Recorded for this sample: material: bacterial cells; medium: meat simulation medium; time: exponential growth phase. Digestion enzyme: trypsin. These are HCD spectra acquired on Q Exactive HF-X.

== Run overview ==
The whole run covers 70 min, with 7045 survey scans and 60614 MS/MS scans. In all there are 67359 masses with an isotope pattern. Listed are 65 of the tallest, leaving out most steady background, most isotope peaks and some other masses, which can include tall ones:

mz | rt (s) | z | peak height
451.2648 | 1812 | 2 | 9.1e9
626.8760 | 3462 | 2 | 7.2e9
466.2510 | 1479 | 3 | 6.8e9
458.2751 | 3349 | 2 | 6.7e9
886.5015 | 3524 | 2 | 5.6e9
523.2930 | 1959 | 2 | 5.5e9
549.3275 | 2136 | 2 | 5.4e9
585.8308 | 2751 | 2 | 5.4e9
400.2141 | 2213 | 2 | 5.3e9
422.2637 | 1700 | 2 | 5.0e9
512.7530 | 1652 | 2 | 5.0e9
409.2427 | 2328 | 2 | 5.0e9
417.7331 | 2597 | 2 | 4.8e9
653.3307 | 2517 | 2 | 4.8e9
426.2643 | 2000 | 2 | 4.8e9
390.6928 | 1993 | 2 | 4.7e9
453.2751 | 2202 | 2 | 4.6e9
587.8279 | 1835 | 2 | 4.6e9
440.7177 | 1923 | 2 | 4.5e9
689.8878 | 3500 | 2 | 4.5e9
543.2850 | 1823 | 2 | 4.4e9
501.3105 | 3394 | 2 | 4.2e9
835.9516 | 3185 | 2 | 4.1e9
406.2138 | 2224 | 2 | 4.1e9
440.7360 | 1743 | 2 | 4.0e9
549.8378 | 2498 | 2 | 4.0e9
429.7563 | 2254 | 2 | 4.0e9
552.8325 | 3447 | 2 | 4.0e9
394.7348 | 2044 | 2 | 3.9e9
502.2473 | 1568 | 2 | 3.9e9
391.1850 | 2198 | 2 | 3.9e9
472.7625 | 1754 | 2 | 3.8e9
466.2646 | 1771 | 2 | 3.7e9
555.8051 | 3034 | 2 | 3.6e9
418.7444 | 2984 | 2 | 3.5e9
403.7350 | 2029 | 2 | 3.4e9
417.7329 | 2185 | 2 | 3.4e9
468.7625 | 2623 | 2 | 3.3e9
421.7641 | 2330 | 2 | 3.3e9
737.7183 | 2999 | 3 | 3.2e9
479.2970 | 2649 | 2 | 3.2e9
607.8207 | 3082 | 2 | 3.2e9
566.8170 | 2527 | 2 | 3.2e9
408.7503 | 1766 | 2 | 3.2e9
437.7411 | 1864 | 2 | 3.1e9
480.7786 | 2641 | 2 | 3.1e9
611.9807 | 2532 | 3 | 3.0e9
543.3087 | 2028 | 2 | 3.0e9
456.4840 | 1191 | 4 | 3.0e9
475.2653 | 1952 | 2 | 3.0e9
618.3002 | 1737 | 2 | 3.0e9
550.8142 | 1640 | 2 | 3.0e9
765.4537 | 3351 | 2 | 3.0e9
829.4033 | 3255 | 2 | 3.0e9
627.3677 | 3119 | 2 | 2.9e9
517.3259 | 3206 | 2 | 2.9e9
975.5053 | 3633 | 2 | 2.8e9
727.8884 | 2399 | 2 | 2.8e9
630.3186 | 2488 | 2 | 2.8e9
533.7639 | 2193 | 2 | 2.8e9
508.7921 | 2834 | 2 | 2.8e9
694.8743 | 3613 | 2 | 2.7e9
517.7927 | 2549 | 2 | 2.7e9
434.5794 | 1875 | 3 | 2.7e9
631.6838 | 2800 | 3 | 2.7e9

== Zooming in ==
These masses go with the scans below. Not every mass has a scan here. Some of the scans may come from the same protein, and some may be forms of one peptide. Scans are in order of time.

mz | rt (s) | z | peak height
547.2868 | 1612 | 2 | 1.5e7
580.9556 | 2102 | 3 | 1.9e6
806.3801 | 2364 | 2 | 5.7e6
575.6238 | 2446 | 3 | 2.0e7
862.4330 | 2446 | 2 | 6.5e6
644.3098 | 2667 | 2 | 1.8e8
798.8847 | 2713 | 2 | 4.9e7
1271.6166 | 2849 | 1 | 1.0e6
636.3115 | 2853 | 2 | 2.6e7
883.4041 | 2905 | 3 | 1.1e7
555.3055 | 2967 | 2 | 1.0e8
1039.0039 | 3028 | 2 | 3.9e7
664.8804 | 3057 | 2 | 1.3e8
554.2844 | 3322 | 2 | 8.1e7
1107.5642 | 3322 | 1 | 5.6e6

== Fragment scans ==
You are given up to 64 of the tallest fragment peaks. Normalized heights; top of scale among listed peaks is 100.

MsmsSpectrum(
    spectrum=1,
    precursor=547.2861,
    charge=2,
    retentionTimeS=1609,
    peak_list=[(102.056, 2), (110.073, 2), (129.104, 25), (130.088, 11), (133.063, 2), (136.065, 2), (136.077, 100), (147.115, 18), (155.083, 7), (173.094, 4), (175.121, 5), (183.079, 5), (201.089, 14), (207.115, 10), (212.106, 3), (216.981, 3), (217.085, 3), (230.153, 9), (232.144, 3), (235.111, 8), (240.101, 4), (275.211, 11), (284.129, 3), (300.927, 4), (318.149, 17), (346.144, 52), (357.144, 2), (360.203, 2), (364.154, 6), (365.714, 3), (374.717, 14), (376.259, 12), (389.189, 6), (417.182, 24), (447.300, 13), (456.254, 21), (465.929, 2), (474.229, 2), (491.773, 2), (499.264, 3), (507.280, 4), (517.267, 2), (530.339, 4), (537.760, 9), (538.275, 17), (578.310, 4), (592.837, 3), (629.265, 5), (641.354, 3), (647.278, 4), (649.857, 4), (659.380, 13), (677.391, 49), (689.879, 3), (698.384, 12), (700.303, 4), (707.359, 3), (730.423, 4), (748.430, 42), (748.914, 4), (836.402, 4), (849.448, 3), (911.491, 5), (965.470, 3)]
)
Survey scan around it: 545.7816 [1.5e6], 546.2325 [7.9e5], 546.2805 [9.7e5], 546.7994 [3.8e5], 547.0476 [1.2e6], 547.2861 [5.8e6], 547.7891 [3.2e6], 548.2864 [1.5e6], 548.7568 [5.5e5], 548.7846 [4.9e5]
Likeliest peptide: (pyro)-QAYAETATKK
Est. probability: 0.99
Interpreted peaks:
  136.08 immonium Y
  346.14 b3
  677.39 y6
  748.43 y7
  129.10 y1-H2O
  417.18 b4
  456.25 y8++
  147.12 y1
  318.15 a3
  538.28 parent-H2O++
  374.72 y7++
  201.09 internal AE
  447.30 y4
  659.38 y6-H2O
  376.26 y3
  130.09 y1-NH3
  275.21 y2
  207.12 internal AY-CO
  230.15 internal TK
  235.11 internal AY
  155.08 a2
  364.15 internal YAE
  389.19 a4
  183.08 b2
  911.49 y8
  629.27 b6-H2O
  173.09 internal TA
  530.34 y5-H2O
  730.42 y7-H2O
  700.30 b7-H2O
  647.28 b6
  365.71 y7-H2O++
  474.23 b9++
  102.06 immonium E
  491.77 y9++
Apparently also in the isolation window: QQEEAFQGR, 2+, precursor 546.76. Ions: y1 175.12, y2 232.14, y3 360.20, y5 578.31, y6 707.36, y7 836.40

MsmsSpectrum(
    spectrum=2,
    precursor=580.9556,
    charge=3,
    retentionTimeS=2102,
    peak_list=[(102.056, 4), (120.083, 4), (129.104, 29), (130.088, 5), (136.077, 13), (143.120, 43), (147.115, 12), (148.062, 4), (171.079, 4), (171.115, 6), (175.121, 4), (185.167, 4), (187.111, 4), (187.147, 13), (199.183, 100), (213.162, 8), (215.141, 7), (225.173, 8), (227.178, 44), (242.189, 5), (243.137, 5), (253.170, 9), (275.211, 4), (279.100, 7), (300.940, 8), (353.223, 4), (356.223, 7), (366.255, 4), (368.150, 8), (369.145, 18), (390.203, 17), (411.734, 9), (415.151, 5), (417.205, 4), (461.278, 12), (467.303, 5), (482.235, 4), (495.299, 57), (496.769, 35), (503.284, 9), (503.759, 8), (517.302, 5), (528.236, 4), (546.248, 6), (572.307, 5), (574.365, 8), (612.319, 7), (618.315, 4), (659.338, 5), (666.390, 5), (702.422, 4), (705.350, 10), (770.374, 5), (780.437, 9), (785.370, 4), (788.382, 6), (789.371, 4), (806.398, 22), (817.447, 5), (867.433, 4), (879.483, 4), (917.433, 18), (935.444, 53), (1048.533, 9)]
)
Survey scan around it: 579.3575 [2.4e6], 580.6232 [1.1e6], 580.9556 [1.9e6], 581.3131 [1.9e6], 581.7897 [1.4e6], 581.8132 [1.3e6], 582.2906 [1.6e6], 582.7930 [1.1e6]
Likeliest peptide: GINM(ox)NAEDVNYDIKK with an M+1 precursor
Est. probability: 0.80
Other contenders: something unlisted (prob. 0.20)
Interpreted peaks:
  143.12 a2
  129.10 y1-H2O
  136.08 immonium Y
  147.12 y1
  780.44 y6
  171.12 b2
  130.09 y1-NH3
  666.39 y5
  785.37 y13++
  528.24 b5-H2O
  102.06 immonium E
  275.21 y2

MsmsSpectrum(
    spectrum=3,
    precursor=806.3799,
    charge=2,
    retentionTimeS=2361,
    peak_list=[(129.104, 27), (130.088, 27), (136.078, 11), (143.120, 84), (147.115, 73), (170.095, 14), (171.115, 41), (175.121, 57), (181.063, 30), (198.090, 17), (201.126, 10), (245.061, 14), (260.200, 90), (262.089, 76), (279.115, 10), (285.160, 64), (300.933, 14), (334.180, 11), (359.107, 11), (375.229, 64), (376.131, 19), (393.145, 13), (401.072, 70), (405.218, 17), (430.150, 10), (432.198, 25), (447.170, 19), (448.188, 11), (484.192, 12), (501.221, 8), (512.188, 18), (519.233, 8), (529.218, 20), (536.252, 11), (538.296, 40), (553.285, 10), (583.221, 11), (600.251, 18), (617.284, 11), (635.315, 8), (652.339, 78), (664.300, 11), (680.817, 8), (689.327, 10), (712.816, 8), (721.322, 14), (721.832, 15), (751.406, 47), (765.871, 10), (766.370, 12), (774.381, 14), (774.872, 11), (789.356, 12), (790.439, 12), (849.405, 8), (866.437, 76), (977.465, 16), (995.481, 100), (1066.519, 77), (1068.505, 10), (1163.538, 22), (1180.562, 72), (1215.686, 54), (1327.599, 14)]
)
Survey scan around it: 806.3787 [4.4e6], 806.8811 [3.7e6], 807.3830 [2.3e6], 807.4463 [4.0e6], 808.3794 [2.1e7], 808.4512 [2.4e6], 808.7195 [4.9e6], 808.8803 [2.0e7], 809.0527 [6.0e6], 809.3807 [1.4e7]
Likeliest peptide: GINM(ox)NAEDVNYDIK
Est. probability: 0.99
Interpreted peaks:
  995.48 y8
  260.20 y2
  143.12 a2
  652.34 y5
  1066.52 y9
  262.09 internal NM(ox)
  866.44 y7
  147.12 y1
  1180.56 y10
  285.16 b3
  375.23 y3
  751.41 y6
  171.12 b2
  538.30 y4
  130.09 y1-NH3
  129.10 y1-H2O
  432.20 b4
  1163.54 y10-NH3
  529.22 b5-NH3
  376.13 internal NM(ox)N
  447.17 internal NM(ox)NA
  600.25 b6-NH3
  977.47 y8-H2O
  1327.60 y11
  774.38 parent-CH4SO++
  721.32 y12++
  393.15 internal NYD
  664.30 y11++
  136.08 immonium Y
  617.28 b6
  689.33 y12-CH4SO++
  712.82 y12-NH3++
  635.32 y5-NH3
  849.41 y7-NH3

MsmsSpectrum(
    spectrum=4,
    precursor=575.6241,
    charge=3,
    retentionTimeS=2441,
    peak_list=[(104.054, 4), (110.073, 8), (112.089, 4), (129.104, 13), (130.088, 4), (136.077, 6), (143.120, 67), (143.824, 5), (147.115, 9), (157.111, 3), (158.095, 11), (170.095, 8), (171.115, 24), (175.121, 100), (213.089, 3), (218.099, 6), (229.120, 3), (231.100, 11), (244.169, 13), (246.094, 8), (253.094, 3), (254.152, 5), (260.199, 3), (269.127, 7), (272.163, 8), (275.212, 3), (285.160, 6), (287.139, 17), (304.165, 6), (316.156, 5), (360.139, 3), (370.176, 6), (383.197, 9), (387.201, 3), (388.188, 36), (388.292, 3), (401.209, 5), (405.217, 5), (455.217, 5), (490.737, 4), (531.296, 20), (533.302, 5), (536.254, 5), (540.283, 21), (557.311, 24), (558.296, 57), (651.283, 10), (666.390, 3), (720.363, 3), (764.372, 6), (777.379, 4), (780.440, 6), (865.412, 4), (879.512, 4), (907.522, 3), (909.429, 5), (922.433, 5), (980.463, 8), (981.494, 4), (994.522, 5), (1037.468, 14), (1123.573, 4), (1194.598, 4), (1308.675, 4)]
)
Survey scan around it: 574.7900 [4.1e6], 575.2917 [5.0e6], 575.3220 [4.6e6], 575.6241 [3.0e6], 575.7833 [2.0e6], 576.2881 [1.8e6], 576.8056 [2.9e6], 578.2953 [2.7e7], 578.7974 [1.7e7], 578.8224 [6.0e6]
Likeliest peptide: GINMNAEDVNYDIKK with an M+1 precursor
Est. probability: 0.99
Interpreted peaks:
  143.12 a2
  171.12 b2
  129.10 y1-H2O
  147.12 y1
  285.16 b3
  136.08 immonium Y
  780.44 y6
  994.52 y8
  1123.57 y9
  130.09 y1-NH3
  1308.68 y11
  879.51 y7
  1194.60 y10
  777.38 y13++
  104.05 immonium M
  275.21 y2
  388.29 y3
  666.39 y5
  720.36 y12++
  360.14 internal NMN

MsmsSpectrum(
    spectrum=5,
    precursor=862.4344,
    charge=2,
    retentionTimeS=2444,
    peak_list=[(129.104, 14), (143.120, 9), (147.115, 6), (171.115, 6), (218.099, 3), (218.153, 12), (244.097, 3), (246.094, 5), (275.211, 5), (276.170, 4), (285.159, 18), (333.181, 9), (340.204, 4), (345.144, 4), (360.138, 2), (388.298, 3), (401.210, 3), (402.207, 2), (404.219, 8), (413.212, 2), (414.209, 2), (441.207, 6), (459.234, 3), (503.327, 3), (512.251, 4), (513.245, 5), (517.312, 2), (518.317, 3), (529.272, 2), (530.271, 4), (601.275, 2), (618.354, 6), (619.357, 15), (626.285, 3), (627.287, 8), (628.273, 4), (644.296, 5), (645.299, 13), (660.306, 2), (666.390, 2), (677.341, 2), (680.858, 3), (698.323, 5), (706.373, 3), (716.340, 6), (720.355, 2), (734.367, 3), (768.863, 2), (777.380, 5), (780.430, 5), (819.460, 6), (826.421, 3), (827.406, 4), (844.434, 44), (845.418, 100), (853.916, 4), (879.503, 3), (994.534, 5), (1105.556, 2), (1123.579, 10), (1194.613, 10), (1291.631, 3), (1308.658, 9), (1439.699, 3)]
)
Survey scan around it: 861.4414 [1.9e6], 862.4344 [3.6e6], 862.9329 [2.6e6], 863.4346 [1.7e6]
Compared with scan 3, this peptide measures about 112.11 Da heavier. Recurring here: that scan's b2, b3 and y1. Shifted by that mass, divided by the ion's charge: that scan's y11 to 1439.70 (y12 here), y11++ to 720.36 (y12++ here), y12++ to 777.38 (y13++ here).
Likeliest peptide: GINMNAEDVNYDIKK
Est. probability: 0.99
Interpreted peaks:
  285.16 b3
  129.10 y1-H2O
  1194.61 y10
  1123.58 y9
  1308.66 y11
  143.12 a2
  147.12 y1
  171.12 b2
  994.53 y8
  780.43 y6
  777.38 y13++
  275.21 y2
  853.92 parent-NH3++
  388.30 y3
  879.50 y7
  503.33 y4
  1439.70 y12
  1291.63 y11-NH3
  768.86 y13-NH3++
  666.39 y5
  720.36 y12++
  360.14 internal NMN
  1105.56 y9-H2O

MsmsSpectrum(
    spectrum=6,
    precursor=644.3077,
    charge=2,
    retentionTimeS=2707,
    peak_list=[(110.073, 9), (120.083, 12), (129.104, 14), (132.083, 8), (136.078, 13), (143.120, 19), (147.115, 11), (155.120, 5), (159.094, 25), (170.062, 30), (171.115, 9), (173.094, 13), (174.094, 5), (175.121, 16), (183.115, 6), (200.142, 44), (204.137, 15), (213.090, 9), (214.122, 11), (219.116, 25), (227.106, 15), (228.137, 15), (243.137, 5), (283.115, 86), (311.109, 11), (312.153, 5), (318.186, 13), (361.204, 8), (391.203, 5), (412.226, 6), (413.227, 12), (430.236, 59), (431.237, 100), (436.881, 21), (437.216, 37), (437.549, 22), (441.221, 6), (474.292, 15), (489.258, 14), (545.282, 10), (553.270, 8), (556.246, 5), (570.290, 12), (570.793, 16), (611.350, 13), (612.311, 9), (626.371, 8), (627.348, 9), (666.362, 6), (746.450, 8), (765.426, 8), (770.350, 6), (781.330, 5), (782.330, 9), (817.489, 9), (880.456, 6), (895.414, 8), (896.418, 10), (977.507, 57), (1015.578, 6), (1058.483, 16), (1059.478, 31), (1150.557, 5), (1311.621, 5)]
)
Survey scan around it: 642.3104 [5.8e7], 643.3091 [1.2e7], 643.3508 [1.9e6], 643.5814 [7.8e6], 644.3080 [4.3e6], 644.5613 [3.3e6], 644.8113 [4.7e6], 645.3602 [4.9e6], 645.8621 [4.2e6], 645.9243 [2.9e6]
Likeliest peptide: M(ox)YPDVLNYEK
Est. probability: 0.99
Interpreted peaks:
  283.12 a2
  977.51 y8
  570.79 y9++
  129.10 y1-H2O
  489.26 y8++
  136.08 immonium Y
  311.11 b2
  147.12 y1
  612.31 parent-CH4SO++
  553.27 y4
  765.43 y6
  880.46 y7
  666.36 y5
  391.20 internal LNY

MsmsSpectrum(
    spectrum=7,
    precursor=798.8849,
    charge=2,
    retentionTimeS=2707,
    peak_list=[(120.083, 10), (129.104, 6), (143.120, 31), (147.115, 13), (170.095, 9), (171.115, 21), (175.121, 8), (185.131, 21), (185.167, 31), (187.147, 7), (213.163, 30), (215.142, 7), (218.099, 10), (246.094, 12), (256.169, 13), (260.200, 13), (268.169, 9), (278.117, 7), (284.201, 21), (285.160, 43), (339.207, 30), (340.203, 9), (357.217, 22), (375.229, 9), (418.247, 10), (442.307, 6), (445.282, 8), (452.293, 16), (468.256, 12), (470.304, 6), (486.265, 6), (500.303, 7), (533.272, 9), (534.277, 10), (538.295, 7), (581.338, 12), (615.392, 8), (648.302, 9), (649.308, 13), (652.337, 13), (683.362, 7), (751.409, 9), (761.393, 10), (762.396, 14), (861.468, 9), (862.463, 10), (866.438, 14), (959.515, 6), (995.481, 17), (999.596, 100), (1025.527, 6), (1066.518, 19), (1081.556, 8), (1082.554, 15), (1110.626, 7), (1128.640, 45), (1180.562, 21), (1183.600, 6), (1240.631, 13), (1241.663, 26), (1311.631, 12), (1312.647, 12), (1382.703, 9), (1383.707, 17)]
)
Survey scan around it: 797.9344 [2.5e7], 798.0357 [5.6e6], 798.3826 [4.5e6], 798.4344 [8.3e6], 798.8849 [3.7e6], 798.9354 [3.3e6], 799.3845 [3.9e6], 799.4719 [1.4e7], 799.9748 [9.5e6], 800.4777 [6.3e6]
Likeliest peptide: GINMNAEDVNYDIK with an M+1 precursor
Est. probability: 0.99
Interpreted peaks:
  285.16 b3
  143.12 a2
  357.22 y3-H2O
  171.12 b2
  1180.56 y10
  1066.52 y9
  995.48 y8
  866.44 y7
  652.34 y5
  147.12 y1
  260.20 y2
  375.23 y3
  751.41 y6
  538.30 y4
  129.10 y1-H2O

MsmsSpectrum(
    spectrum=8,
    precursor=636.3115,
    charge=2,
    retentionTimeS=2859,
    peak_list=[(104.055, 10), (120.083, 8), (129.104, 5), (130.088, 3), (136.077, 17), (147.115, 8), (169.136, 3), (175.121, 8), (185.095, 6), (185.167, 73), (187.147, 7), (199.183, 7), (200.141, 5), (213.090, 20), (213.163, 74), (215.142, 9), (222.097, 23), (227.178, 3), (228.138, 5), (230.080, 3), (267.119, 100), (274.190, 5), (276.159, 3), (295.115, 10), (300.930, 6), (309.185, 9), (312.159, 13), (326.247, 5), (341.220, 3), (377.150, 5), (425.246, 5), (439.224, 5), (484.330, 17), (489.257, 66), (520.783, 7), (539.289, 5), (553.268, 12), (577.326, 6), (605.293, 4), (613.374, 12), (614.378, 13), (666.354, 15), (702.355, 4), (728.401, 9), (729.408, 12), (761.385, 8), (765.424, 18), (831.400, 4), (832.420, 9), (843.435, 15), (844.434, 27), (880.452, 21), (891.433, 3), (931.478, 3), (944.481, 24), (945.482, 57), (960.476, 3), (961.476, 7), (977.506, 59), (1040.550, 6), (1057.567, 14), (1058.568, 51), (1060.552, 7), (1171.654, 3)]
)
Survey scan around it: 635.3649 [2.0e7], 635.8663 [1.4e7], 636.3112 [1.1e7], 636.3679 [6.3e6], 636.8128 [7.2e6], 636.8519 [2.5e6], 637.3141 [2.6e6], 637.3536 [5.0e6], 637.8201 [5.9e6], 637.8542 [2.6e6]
Against scan 6, the neutral mass is about 15.99 Da lighter. Shared peaks include that scan's y1, y4, y5, y6, y7, y8 and y8++. Moved by the same mass: that scan's b2 to 295.12.
Likeliest peptide: MYPDVLNYEK
Est. probability: 0.99
Interpreted peaks:
  267.12 a2
  489.26 y8++
  977.51 y8
  880.45 y7
  765.42 y6
  136.08 immonium Y
  666.35 y5
  312.16 internal PDV
  553.27 y4
  295.12 b2
  104.06 immonium M
  147.12 y1
  539.29 internal PDVLN
  439.22 y3
  129.10 y1-H2O
  425.25 internal PDVL
  702.36 internal PDVLNY
  276.16 y2
  960.48 y8-NH3
  130.09 y1-NH3
Apparently also in the isolation window: VLLTDDEPIVR, 2+, precursor 635.36. Ions: y1 175.12, b2 213.16, y2 274.19, b3 326.25, y4 484.33, y5 613.37, y6 728.40, y7 843.44, y8 944.48, y9 1057.57

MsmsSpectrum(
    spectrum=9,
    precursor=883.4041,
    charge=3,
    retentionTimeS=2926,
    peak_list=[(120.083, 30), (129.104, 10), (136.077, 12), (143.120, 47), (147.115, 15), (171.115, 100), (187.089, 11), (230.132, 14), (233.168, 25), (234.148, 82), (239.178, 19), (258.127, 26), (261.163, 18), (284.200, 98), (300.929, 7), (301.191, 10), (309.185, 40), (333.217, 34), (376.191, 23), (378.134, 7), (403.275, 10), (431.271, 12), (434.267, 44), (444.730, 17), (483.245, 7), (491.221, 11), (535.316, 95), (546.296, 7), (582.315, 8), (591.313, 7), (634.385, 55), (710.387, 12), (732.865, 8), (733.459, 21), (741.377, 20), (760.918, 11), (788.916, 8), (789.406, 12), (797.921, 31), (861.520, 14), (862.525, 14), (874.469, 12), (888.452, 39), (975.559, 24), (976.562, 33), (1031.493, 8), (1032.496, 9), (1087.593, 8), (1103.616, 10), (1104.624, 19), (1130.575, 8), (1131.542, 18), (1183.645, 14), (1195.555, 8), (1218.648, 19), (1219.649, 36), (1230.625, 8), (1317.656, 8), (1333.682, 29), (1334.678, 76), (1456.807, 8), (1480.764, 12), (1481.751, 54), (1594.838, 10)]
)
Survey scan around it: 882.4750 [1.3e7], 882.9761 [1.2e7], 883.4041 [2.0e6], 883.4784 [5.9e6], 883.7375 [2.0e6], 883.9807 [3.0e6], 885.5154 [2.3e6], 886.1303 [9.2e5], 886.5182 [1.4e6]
Likeliest peptide: AWEAEDGYHYSVYSTPAESLTDR with an M+1 precursor
Est. probability: 0.25
Other contenders: something unlisted (prob. 0.75)
Interpreted peaks:
  888.45 y8
  258.13 b2
  444.73 y8++
  230.13 a2
  136.08 immonium Y
  591.31 y5

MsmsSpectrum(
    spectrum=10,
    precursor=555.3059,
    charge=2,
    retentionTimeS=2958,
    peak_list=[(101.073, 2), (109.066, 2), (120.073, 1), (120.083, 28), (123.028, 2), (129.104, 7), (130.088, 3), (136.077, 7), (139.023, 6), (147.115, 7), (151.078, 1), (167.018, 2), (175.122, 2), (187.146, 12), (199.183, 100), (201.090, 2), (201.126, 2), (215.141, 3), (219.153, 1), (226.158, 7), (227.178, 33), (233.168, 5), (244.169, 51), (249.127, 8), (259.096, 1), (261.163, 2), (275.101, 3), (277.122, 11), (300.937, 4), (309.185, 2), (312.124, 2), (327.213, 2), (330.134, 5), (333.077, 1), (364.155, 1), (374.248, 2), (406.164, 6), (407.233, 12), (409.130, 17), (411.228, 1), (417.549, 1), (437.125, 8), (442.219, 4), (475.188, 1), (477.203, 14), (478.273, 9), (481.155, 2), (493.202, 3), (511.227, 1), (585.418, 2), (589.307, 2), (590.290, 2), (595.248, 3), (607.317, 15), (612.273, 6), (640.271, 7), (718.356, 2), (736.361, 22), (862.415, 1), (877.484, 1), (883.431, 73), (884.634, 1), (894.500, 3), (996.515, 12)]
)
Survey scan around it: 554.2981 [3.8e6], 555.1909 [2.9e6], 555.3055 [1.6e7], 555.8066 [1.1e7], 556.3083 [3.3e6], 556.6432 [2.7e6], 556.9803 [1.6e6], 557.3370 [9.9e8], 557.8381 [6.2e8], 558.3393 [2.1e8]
Likeliest peptide: LLFEEAYPK
Est. probability: 0.99
Interpreted peaks:
  199.18 a2
  883.43 y7
  244.17 y2
  227.18 b2
  120.08 immonium F
  736.36 y6
  607.32 y5
  477.20 internal FEEA
  407.23 y3
  996.52 y8
  277.12 internal FE
  478.27 y4
  249.13 internal FE-CO
  136.08 immonium Y
  226.16 y2-H2O
  147.12 y1
  129.10 y1-H2O
  406.16 internal FEE
  233.17 internal LF-CO
  330.13 internal EEA
  442.22 y7++
  130.09 y1-NH3
  493.20 internal EEAY
  718.36 y6-H2O
  261.16 internal LF
  201.09 internal EA
  590.29 y5-NH3
  589.31 y5-H2O
  374.25 b3
  312.12 internal EEA-H2O
  259.10 internal EE
  364.16 internal EAY

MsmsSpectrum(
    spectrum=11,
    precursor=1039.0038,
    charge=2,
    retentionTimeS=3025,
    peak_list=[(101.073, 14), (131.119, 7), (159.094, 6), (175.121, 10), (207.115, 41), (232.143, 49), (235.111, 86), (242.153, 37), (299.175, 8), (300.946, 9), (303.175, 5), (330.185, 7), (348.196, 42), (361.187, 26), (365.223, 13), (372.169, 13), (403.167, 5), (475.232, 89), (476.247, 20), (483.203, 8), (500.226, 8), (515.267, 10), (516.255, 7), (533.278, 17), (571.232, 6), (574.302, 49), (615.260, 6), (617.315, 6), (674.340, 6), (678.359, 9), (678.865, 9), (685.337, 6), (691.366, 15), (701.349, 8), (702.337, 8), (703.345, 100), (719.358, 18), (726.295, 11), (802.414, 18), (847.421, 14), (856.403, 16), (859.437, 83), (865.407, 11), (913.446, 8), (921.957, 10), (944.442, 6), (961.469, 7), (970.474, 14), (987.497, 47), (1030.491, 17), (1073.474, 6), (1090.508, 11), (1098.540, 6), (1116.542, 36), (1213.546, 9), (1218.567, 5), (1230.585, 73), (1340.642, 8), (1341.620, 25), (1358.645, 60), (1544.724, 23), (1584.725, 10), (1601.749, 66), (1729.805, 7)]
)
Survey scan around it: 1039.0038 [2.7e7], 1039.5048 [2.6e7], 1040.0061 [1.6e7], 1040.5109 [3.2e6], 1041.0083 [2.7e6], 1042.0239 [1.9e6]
Likeliest peptide: SFLQGWQNEQGVEVNEGR
Est. probability: 0.99
Interpreted peaks:
  703.35 y6
  475.23 y4
  235.11 b2
  859.44 y8
  1230.59 y11
  1601.75 y14
  1358.65 y12
  574.30 y5
  232.14 y2
  987.50 y9
  348.20 b3
  207.12 a2
  242.15 internal LQ
  1116.54 y10
  361.19 y3
  1341.62 y12-NH3
  1544.72 y13
  719.36 b6
  802.41 y7
  533.28 b5
  1030.49 parent-NH3++
  856.40 y15-H2O++
  691.37 a6
  101.07 immonium Q
  847.42 b7
  970.47 y9-NH3
  372.17 internal QGW
  1090.51 b9
  865.41 y15++
  515.27 b5-H2O
  1584.73 y14-NH3
  175.12 y1
  921.96 y16++
  1340.64 y12-H2O
  702.34 b6-NH3
  299.18 internal LQG
  701.35 b6-H2O
  913.45 y16-NH3++
  516.26 b5-NH3
  961.47 b8
  1729.81 y15
  330.19 b3-H2O
  1098.54 y10-H2O
  685.34 y6-H2O
  159.09 immonium W
  944.44 b8-NH3
  1073.47 b9-NH3
  1218.57 b10

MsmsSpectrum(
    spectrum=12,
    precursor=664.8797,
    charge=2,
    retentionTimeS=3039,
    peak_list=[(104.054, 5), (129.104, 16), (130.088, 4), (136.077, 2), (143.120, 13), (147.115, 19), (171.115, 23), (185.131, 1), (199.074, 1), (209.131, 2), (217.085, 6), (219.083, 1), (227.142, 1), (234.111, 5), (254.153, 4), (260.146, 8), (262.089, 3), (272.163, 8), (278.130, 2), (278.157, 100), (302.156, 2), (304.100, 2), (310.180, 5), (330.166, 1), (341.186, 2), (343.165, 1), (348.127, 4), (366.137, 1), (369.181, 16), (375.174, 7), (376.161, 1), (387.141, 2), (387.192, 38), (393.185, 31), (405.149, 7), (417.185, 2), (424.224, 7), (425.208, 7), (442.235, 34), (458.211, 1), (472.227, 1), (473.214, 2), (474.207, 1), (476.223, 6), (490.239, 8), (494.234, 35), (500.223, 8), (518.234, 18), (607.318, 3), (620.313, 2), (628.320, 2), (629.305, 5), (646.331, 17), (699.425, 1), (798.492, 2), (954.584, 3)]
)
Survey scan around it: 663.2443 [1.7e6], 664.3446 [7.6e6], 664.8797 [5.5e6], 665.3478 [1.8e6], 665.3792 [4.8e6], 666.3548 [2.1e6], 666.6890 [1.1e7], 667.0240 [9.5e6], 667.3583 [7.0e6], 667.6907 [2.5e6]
Likeliest peptide: M(ox)NLGVVTLNVPR
Est. probability: 0.90
Interpreted peaks:
  375.17 b3
  104.05 immonium M
  954.58 y9
  262.09 b2
  798.49 y7
  699.43 y6

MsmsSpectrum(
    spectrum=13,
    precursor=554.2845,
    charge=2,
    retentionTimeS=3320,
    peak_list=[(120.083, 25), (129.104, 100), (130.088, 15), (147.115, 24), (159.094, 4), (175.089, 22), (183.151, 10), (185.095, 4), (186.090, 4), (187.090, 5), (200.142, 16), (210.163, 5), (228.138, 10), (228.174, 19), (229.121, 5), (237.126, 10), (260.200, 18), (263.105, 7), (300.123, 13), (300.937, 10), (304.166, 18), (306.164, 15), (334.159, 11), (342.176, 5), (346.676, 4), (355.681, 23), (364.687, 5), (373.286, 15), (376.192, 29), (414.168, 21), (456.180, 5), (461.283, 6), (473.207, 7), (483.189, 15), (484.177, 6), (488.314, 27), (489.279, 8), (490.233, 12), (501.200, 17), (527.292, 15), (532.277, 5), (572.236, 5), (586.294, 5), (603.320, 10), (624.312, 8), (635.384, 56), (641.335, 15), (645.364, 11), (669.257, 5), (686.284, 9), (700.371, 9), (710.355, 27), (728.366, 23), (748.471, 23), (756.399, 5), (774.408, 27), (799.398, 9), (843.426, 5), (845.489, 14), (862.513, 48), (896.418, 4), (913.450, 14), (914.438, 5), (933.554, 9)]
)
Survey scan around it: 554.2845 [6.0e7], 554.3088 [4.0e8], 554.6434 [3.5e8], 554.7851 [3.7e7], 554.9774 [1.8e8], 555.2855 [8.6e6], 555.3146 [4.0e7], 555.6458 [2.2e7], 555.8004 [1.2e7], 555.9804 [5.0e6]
Likeliest peptide: FWEILDER
Est. probability: 0.90
Interpreted peaks:
  774.41 y6
  120.08 immonium F
  304.17 y2
  306.16 a2
  645.36 y5
  334.16 b2
  532.28 y4
  756.40 y6-H2O
  159.09 immonium W
Apparently also in the isolation window: KVPSDNSANLFDLIK, 3+, precursor 554.31. Ions: y1 147.12, b2 228.17, y2 260.20, y3 373.29, y4 488.31, b5 527.29, y5 635.38, b6 641.34, b7 728.37, y6 748.47, y7 862.51, b9 913.45, y8 933.55

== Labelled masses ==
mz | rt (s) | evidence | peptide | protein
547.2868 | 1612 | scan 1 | (pyro)-QAYAETATKK | Ribonucleotide reductase of class III (Anaerobic), large subunit (A0ABM9V6T2)
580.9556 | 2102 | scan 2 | GINM(ox)NAEDVNYDIKK with an M+1 precursor (uncertain) | Ribonucleotide reductase of class III (Anaerobic), large subunit (A0ABM9V6T2), if the peptide is right
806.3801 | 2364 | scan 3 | GINM(ox)NAEDVNYDIK | Ribonucleotide reductase of class III (Anaerobic), large subunit (A0ABM9V6T2)
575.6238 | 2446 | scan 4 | GINMNAEDVNYDIKK with an M+1 precursor | Ribonucleotide reductase of class III (Anaerobic), large subunit (A0ABM9V6T2)
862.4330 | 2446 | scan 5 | GINMNAEDVNYDIKK | Ribonucleotide reductase of class III (Anaerobic), large subunit (A0ABM9V6T2)
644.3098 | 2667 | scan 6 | M(ox)YPDVLNYEK | Ribonucleotide reductase of class III (Anaerobic), large subunit (A0ABM9V6T2)
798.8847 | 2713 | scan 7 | GINMNAEDVNYDIK with an M+1 precursor | Ribonucleotide reductase of class III (Anaerobic), large subunit (A0ABM9V6T2)
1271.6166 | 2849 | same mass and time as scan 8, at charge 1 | MYPDVLNYEK | Ribonucleotide reductase of class III (Anaerobic), large subunit (A0ABM9V6T2)
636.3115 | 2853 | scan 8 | MYPDVLNYEK | Ribonucleotide reductase of class III (Anaerobic), large subunit (A0ABM9V6T2)
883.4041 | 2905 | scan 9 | AWEAEDGYHYSVYSTPAESLTDR with an M+1 precursor (only a guess) | Ribonucleotide reductase of class III (Anaerobic), large subunit (A0ABM9V6T2), if the peptide is right
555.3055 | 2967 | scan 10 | LLFEEAYPK | Ribonucleotide reductase of class III (Anaerobic), large subunit (A0ABM9V6T2)
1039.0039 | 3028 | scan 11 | SFLQGWQNEQGVEVNEGR | Ribonucleotide reductase of class III (Anaerobic), large subunit (A0ABM9V6T2)
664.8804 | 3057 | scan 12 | M(ox)NLGVVTLNVPR | Ribonucleotide reductase of class III (Anaerobic), large subunit (A0ABM9V6T2)
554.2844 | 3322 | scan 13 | FWEILDER | Ribonucleotide reductase of class III (Anaerobic), large subunit (A0ABM9V6T2)
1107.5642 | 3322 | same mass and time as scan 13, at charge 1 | FWEILDER | Ribonucleotide reductase of class III (Anaerobic), large subunit (A0ABM9V6T2)

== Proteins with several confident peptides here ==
- Scans 1, 3, 4, 5, 6, 7, 8, 10, 11, 12 and 13: 8 peptides of Ribonucleotide reductase of class III (Anaerobic), large subunit (C122C_1351, A0ABM9V6T2). These scans cover residues 253-262, 334-348, 358-367, 383-412, 424-431 and 587-595 of its 713 residues. Scans 2 and 9 may belong here too.